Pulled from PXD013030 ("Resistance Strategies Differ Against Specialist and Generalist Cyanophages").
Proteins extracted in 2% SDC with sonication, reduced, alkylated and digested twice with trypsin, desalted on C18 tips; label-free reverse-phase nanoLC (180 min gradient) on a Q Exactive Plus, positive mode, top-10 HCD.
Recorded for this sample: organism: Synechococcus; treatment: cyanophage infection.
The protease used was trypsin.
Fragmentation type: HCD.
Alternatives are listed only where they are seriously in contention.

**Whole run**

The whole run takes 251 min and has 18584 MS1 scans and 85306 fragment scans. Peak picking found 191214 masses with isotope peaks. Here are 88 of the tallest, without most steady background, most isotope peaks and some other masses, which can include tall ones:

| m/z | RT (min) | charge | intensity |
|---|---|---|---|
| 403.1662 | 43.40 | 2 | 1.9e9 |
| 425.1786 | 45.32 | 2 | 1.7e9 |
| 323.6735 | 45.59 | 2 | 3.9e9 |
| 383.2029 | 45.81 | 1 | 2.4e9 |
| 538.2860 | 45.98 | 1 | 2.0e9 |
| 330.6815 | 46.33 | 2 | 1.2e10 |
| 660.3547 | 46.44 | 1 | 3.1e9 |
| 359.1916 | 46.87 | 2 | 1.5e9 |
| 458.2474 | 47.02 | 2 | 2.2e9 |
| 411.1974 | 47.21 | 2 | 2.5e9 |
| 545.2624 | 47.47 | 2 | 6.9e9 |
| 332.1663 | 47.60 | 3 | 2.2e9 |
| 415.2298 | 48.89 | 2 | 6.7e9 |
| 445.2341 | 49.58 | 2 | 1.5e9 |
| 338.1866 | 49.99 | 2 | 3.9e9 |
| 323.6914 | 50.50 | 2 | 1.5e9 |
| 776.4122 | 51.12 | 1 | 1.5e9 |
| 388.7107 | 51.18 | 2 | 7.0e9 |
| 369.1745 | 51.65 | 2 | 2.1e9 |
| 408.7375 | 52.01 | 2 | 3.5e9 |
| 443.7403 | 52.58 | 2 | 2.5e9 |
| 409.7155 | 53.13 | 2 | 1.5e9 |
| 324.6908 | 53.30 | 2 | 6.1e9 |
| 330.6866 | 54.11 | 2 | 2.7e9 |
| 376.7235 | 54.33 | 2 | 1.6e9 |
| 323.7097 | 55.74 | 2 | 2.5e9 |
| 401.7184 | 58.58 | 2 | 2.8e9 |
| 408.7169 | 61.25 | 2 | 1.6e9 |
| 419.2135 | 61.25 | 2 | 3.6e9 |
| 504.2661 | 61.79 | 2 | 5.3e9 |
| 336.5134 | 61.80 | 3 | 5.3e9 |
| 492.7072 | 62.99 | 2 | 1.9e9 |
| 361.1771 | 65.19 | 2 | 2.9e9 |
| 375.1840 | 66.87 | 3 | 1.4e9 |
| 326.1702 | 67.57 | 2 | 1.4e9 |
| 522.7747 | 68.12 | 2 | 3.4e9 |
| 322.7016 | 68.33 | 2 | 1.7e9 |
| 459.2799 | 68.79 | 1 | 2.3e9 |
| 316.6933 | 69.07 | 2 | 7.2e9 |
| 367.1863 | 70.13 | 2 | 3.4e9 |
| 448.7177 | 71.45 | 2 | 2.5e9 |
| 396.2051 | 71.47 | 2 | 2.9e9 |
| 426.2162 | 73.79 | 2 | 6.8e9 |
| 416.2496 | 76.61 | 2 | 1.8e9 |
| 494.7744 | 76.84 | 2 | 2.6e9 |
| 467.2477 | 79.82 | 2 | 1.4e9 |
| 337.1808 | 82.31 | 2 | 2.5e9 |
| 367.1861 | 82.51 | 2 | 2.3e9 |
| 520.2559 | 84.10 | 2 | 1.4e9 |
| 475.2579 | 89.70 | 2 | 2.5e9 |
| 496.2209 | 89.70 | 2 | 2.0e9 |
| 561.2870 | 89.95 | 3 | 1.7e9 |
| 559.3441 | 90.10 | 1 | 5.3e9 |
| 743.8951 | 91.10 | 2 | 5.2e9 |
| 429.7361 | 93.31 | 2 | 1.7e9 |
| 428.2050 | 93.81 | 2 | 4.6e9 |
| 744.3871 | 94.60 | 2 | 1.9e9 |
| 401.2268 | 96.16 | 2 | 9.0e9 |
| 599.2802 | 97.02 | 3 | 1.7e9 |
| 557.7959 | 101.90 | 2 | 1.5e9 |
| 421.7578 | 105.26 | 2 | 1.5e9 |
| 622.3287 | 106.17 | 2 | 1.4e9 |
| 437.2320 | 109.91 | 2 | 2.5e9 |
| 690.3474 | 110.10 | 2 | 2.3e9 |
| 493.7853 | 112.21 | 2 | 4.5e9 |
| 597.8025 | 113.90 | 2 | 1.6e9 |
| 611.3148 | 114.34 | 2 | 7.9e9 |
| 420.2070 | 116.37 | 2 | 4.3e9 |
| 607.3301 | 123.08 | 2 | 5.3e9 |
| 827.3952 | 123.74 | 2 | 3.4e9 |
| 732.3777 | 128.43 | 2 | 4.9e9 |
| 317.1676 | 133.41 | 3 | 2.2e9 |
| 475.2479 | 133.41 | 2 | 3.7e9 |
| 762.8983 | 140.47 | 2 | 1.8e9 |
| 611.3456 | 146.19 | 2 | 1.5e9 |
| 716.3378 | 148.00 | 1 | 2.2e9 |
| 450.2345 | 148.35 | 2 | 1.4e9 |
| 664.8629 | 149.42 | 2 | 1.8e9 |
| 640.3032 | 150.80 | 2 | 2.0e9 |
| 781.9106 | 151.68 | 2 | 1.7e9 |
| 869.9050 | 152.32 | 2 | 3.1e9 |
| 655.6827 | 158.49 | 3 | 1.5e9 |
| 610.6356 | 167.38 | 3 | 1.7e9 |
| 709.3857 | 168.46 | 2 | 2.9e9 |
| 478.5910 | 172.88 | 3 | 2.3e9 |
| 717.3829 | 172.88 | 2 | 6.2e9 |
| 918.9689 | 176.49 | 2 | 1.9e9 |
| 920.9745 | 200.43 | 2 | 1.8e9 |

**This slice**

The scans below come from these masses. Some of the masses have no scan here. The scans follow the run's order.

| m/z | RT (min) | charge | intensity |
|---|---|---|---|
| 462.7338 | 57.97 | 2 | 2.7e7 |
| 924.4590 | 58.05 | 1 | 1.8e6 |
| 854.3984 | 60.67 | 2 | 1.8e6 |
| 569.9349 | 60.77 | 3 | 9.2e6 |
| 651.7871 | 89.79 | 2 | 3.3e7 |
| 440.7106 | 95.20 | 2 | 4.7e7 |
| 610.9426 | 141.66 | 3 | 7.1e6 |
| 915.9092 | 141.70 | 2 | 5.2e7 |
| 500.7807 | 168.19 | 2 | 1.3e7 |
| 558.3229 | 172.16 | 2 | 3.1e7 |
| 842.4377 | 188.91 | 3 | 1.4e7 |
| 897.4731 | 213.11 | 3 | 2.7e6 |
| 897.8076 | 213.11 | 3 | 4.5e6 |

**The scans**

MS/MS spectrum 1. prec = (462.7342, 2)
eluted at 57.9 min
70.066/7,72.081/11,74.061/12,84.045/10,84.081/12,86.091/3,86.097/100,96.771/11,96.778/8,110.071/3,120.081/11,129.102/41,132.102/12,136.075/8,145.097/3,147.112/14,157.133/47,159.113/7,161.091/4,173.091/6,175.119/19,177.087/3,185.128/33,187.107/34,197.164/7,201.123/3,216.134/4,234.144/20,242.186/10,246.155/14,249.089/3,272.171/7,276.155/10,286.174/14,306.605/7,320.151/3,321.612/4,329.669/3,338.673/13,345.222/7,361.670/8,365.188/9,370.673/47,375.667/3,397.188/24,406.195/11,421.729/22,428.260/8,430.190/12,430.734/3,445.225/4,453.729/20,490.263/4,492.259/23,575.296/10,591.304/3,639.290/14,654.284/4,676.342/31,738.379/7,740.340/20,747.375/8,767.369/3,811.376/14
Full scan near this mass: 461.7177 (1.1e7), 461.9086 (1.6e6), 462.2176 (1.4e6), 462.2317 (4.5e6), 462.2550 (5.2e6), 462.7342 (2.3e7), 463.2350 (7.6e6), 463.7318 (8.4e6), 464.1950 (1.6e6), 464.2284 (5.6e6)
Shortlist:
* LATM[+15.9949]M[+15.9949]VAR [good]
Identified fragments:
175.12	y1
246.16	y2
345.22	y3
492.26	y4
639.29	y5
320.15	y5²⁺
740.34	y6
370.67	y6²⁺
811.38	y7
406.20	y7²⁺
185.13	b2
286.17	b3
428.26	y4-CH4SO
575.30	y5-CH4SO
676.34	y6-CH4SO
338.67	y6-CH4SO²⁺
361.67	y6-H2O²⁺
747.38	y7-CH4SO
397.19	y7-H2O²⁺
157.13	a2
430.73	parent-CH4SO²⁺
453.73	parent-H2O²⁺
145.10	int AT-CO
173.09	int AT
249.09	int TM[+15.9949]
72.08	V immonium
74.06	T immonium
86.10	L/I immonium

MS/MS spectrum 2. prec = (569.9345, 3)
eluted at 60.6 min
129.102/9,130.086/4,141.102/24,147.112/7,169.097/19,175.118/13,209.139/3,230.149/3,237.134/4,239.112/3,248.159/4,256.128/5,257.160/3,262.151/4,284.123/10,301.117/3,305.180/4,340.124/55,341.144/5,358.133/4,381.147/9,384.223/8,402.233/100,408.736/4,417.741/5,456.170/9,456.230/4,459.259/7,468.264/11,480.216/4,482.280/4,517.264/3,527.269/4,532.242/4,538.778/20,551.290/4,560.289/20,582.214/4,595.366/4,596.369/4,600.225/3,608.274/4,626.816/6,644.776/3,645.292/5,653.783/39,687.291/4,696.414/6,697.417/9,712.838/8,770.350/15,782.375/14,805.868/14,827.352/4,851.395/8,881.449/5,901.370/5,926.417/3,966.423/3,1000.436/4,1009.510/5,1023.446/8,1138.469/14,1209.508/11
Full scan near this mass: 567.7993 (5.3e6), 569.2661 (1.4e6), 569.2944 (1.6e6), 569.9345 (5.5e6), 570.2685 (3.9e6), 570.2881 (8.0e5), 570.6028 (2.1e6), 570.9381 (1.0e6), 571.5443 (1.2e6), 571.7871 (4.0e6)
Shortlist:
* PADGDGSVQVHQDPGTK [firm]
Identified fragments:
147.11	y1
248.16	y2
305.18	y3
402.23	y4
517.26	y5
782.38	y7
881.45	y8
1009.51	y9
626.82	y12²⁺
712.84	y14²⁺
770.35	y15²⁺
805.87	y16²⁺
169.10	b2
284.12	b3
341.14	b4
456.17	b5
600.23	b7
827.35	b9
926.42	b10
532.24	b11²⁺
653.78	b13²⁺
129.10	y1-H2O
130.09	y1-NH3
230.15	y2-H2O
384.22	y4-H2O
582.21	b7-H2O
644.78	b13-H2O²⁺
141.10	a2
256.13	a3
209.14	int VH-CO
237.13	int VH
381.15	int HQD
480.22	int VHQD

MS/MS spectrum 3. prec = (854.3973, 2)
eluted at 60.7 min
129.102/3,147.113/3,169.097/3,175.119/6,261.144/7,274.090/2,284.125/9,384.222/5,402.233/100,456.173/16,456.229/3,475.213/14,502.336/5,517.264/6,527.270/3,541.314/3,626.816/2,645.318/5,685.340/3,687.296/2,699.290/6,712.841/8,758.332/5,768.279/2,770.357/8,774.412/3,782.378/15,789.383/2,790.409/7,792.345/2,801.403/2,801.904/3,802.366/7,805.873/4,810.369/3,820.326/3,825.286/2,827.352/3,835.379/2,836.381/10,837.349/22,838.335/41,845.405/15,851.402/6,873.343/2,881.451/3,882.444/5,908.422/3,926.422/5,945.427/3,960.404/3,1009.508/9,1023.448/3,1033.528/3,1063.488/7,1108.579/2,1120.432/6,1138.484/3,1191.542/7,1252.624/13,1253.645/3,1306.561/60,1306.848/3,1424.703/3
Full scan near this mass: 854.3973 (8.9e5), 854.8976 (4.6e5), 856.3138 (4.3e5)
Same neutral mass as scan 2, at another charge and at about the same time. Shared peaks include scan 2's y5, y7, y8, y9, y12²⁺, y14²⁺, y15²⁺ and y16²⁺.
Shortlist:
* PADGDGSVQVHQDPGTK [firm]
Identified fragments:
147.11	y1
402.23	y4
517.26	y5
645.32	y6
782.38	y7
881.45	y8
1009.51	y9
1108.58	y10
1252.62	y12
626.82	y12²⁺
712.84	y14²⁺
770.36	y15²⁺
805.87	y16²⁺
169.10	b2
284.13	b3
456.17	b5
699.29	b8
827.35	b9
926.42	b10
1063.49	b11
1191.54	b12
1306.56	b13
129.10	y1-H2O
384.22	y4-H2O
908.42	b10-H2O
845.41	parent-H2O²⁺

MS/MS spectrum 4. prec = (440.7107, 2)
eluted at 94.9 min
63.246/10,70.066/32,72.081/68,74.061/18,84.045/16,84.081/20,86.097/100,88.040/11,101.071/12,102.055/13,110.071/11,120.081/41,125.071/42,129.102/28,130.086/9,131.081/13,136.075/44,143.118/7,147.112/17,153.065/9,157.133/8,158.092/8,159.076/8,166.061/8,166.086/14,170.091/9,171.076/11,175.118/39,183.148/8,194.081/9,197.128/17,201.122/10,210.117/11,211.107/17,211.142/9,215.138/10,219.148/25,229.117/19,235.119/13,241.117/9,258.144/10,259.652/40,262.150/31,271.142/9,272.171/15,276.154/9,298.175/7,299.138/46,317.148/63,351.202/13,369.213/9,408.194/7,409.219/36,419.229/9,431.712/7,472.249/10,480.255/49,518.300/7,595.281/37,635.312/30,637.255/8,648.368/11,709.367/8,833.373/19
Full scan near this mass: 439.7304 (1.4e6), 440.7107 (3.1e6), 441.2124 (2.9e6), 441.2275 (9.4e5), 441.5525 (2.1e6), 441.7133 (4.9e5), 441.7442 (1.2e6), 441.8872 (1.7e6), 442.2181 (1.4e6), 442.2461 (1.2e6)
Shortlist:
* TGSYAEPR [fair]
Identified fragments:
175.12	y1
272.17	y2
472.25	y4
635.31	y5
159.08	b2
158.09	y1-NH3
74.06	a1
131.08	a2
70.07	P immonium
84.05	E-H2O immonium
102.06	E immonium
136.08	Y immonium

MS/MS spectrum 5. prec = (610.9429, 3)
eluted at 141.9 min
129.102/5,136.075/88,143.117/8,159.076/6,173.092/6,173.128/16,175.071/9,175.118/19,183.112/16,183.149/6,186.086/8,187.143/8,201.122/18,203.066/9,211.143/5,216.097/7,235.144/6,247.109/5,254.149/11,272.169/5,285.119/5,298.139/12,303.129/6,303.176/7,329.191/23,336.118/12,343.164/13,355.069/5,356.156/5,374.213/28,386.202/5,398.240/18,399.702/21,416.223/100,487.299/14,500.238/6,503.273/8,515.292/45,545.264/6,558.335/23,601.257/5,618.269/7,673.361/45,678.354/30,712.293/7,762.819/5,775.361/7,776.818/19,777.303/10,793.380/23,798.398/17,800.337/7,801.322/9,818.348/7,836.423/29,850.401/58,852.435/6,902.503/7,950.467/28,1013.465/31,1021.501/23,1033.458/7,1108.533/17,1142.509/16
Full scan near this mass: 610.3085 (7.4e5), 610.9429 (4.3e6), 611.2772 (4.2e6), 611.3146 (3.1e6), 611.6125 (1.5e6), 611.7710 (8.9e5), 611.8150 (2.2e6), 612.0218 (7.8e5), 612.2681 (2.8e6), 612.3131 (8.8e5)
Shortlist:
* DSISNTAEYGDYVSGPR [firm]
Identified fragments:
175.12	y1
272.17	y2
329.19	y3
416.22	y4
515.29	y5
678.35	y6
793.38	y7
850.40	y8
1013.47	y9
1142.51	y10
203.07	b2
618.27	b6
818.35	b8
298.14	b3-H2O
800.34	b8-H2O
801.32	b8-NH3
175.07	a2
173.09	int TA
216.10	int NT
285.12	int SNT-H2O
303.13	int SNT
336.12	int YGD
136.08	Y immonium
Probable second peptide in the scan: LSANYDAIAQR (2+), giving b2 201.12, y2 303.18, y3 374.21, b4 386.20, y4 487.30, y5 558.34, y6 673.36, y7 836.42, y8 950.47, y9 1021.50, y10 1108.53

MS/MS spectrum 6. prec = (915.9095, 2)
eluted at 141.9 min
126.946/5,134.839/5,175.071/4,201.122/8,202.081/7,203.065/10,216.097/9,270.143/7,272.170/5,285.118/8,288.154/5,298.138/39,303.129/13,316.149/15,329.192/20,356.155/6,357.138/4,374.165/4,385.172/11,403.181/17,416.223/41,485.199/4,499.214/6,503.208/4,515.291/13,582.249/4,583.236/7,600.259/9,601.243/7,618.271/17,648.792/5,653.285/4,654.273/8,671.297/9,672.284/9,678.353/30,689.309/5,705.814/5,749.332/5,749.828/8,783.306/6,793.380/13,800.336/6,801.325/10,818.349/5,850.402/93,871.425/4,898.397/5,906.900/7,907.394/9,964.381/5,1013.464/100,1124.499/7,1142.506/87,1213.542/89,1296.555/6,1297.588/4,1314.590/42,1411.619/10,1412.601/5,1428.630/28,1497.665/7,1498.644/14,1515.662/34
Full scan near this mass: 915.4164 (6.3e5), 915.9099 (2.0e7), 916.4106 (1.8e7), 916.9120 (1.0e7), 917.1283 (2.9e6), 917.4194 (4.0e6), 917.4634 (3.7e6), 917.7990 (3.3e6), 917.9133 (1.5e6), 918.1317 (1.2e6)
The same neutral mass as scan 5, at another charge and at about the same time. Shared peaks include that scan's y3, y4, y5, y6, y7, y8, y9 and y10.
Shortlist:
* DSISNTAEYGDYVSGPR [firm]
Identified fragments:
272.17	y2
329.19	y3
416.22	y4
515.29	y5
678.35	y6
793.38	y7
850.40	y8
1013.46	y9
1142.51	y10
1213.54	y11
1314.59	y12
1428.63	y13
1515.66	y14
203.07	b2
316.15	b3
403.18	b4
618.27	b6
689.31	b7
818.35	b8
1124.50	y10-H2O
648.79	y12-H2O²⁺
705.81	y13-H2O²⁺
1497.67	y14-H2O
1498.64	y14-NH3
749.33	y14-H2O²⁺
749.83	y14-NH3²⁺
298.14	b3-H2O
385.17	b4-H2O
499.21	b5-H2O
600.26	b6-H2O
601.24	b6-NH3
671.30	b7-H2O
672.28	b7-NH3
800.34	b8-H2O
801.33	b8-NH3
964.38	b9-NH3
175.07	a2
288.15	a3
906.90	parent-H2O²⁺
907.39	parent-NH3²⁺
201.12	int SI
202.08	int SN
216.10	int NT
285.12	int SNT-H2O
303.13	int SNT
374.17	int SNTA

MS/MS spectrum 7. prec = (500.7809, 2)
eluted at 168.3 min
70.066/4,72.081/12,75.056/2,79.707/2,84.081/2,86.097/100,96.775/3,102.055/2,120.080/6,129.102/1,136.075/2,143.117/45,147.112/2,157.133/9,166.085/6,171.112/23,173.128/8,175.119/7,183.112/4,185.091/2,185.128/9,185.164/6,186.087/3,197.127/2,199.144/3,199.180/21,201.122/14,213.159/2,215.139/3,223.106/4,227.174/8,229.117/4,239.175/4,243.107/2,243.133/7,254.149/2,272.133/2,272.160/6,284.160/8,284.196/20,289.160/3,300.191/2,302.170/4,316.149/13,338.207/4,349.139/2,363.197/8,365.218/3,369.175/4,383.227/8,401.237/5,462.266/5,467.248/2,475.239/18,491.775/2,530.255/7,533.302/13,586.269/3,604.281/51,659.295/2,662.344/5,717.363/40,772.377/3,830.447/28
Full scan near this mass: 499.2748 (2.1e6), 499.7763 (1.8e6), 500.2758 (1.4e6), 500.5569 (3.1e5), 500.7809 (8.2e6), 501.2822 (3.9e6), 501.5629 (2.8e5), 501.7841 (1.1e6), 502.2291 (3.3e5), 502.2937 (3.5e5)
Shortlist:
* GILIEWNR [firm]
Identified fragments:
175.12	y1
289.16	y2
475.24	y3
604.28	y4
717.36	y5
830.45	y6
171.11	b2
284.20	b3
272.13	y2-NH3
586.27	y4-H2O
143.12	a2
491.78	parent-H2O²⁺
199.18	int IL-CO
215.14	int IE-CO
227.17	int IL
243.13	int IE
86.10	L/I immonium
102.06	E immonium

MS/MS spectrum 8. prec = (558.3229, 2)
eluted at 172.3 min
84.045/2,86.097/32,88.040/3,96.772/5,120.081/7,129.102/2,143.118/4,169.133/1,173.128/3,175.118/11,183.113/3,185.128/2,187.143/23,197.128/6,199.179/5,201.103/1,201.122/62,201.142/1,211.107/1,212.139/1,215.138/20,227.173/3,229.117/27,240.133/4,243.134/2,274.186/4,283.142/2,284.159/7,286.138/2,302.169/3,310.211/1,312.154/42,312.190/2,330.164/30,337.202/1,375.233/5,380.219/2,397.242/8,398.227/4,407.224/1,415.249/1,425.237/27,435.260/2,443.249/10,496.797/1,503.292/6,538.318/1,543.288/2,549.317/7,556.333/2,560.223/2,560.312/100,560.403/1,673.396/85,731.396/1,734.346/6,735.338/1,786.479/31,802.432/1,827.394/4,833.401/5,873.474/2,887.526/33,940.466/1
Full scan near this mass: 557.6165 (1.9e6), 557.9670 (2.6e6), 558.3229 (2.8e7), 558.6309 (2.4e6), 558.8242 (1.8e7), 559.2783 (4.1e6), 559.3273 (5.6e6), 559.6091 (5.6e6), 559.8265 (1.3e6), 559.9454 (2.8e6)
Shortlist:
* DLTLLGQTVR [firm]
Identified fragments:
175.12	y1
274.19	y2
375.23	y3
503.29	y4
560.31	y5
673.40	y6
337.20	y6²⁺
786.48	y7
887.53	y8
229.12	b2
330.16	b3
443.25	b4
556.33	b5
543.29	y5-NH3
435.26	y8-H2O²⁺
211.11	b2-H2O
312.15	b3-H2O
425.24	b4-H2O
538.32	b5-H2O
88.04	a1
201.12	a2
302.17	a3
549.32	parent-H2O²⁺
187.14	int LT-CO
197.13	int LT-H2O
199.18	int LL-CO
215.14	int LT
227.17	int LL
84.05	Q-NH3 immonium
86.10	L/I immonium

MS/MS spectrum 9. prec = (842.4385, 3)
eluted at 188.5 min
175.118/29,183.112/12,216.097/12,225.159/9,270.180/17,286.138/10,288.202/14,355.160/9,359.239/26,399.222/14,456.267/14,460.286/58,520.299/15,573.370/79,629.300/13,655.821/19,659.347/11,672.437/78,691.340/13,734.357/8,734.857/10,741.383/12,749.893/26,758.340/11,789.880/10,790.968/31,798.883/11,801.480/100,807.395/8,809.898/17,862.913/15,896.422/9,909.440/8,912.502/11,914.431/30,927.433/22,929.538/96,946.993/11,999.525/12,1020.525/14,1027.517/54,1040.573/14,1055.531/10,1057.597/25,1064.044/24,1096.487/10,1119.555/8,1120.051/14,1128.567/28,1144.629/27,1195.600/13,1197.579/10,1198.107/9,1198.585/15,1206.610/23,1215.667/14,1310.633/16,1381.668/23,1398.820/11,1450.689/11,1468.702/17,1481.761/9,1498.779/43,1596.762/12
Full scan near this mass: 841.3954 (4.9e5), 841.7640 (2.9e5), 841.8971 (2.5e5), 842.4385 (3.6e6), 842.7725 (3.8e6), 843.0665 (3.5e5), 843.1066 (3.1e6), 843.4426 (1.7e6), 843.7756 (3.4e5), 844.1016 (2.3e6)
Shortlist:
* IGVESFGSHLPADASQQEVLTAIR [firm]
Identified fragments:
175.12	y1
288.20	y2
359.24	y3
460.29	y4
573.37	y5
672.44	y6
801.48	y7
929.54	y8
1057.60	y9
1144.63	y10
1215.67	y11
1498.78	y14
749.89	y14²⁺
946.99	y18²⁺
1020.53	y19²⁺
1064.04	y20²⁺
1128.57	y21²⁺
1206.61	y23²⁺
270.18	b3
399.22	b4
914.43	b9
1027.52	b10
1195.60	b12
1310.63	b13
655.82	b13²⁺
1381.67	b14
691.34	b14²⁺
1468.70	b15
734.86	b15²⁺
1596.76	b16
798.88	b16²⁺
862.91	b17²⁺
927.43	b18²⁺
1119.56	b22²⁺
456.27	y8-H2O²⁺
1040.57	y9-NH3
520.30	y9-H2O²⁺
1481.76	y14-NH3
741.38	y14-NH3²⁺
1055.53	y20-NH3²⁺
1120.05	y21-NH3²⁺
896.42	b9-H2O
1450.69	b15-H2O
789.88	b16-H2O²⁺
999.53	a10
216.10	int SQ
286.14	int GVE
355.16	int PADA

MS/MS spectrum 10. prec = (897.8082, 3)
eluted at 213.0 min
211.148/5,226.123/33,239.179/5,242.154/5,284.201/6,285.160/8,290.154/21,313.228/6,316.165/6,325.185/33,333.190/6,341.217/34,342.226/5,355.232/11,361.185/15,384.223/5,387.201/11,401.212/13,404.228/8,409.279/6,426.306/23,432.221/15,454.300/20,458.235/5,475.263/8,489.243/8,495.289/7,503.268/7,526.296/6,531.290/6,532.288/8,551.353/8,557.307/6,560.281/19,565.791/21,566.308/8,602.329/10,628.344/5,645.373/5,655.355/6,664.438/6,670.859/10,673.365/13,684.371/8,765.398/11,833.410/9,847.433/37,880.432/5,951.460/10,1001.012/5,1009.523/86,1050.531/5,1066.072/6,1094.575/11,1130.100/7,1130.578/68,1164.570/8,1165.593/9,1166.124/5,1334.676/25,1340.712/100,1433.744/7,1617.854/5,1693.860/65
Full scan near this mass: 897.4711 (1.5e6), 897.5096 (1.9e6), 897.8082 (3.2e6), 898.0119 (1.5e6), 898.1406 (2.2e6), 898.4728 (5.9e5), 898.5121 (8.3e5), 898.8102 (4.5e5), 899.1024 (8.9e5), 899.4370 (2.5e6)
Shortlist:
* AAFAAAGLPQVPYVGLNVADLNHPER isolated at M+1 [firm]
Identified fragments:
401.21	y3
765.40	y6
880.43	y7
951.46	y8
1050.53	y9
1164.57	y10
1334.68	y12
1433.74	y13
1693.86	y15
847.43	y15²⁺
1009.52	y18²⁺
1066.07	y19²⁺
1094.58	y20²⁺
1130.10	y21²⁺
361.19	b4
432.22	b5
560.28	b7
673.37	b8
1001.01	y18-NH3²⁺
655.36	b8-H2O
333.19	a4
404.23	a5
532.29	a7
645.37	a8
325.19	int PQV
384.22	int VGLN
684.37	int PQVPYV

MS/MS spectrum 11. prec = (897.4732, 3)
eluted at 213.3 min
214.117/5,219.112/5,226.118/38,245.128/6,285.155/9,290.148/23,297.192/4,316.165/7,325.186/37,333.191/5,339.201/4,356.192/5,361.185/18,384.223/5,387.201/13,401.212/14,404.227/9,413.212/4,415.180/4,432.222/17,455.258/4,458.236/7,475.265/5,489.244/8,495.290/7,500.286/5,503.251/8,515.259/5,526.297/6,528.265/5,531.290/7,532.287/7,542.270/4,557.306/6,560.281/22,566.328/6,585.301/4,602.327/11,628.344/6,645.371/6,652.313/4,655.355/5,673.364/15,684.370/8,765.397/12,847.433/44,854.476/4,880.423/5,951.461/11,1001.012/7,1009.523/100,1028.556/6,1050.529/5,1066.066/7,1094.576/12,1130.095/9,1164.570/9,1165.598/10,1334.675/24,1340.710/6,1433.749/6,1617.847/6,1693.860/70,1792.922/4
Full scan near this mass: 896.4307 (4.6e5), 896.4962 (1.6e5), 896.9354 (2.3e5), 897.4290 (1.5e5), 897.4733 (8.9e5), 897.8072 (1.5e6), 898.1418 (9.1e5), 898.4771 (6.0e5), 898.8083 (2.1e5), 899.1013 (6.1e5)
Shortlist:
* AAFAAAGLPQVPYVGLNVADLNHPER [firm]
Identified fragments:
401.21	y3
652.31	y5
765.40	y6
880.42	y7
951.46	y8
1050.53	y9
1164.57	y10
1334.68	y12
1433.75	y13
1693.86	y15
847.43	y15²⁺
1792.92	y16
1009.52	y18²⁺
1066.07	y19²⁺
1094.58	y20²⁺
1130.10	y21²⁺
290.15	b3
361.19	b4
432.22	b5
560.28	b7
673.36	b8
1001.01	y18-NH3²⁺
542.27	b7-H2O
655.36	b8-H2O
333.19	a4
404.23	a5
532.29	a7
645.37	a8
214.12	int NV
219.11	int AF
226.12	int PQ
285.16	int GLN
325.19	int PQV
339.20	int LPQ
384.22	int VGLN
585.30	int PQVPY
684.37	int PQVPYV

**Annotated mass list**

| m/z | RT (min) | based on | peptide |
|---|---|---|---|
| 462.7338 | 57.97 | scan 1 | LATM[+15.9949]M[+15.9949]VAR |
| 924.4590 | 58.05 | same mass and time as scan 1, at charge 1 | LATM[+15.9949]M[+15.9949]VAR |
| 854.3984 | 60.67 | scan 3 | PADGDGSVQVHQDPGTK |
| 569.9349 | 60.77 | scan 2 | PADGDGSVQVHQDPGTK |
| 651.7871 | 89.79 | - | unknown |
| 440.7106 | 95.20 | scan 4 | TGSYAEPR (uncertain) |
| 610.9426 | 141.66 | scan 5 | DSISNTAEYGDYVSGPR |
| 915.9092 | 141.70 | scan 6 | DSISNTAEYGDYVSGPR |
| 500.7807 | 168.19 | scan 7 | GILIEWNR |
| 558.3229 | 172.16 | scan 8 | DLTLLGQTVR |
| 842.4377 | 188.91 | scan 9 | IGVESFGSHLPADASQQEVLTAIR |
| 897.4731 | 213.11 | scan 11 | AAFAAAGLPQVPYVGLNVADLNHPER |
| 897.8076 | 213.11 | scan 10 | AAFAAAGLPQVPYVGLNVADLNHPER isolated at M+1 |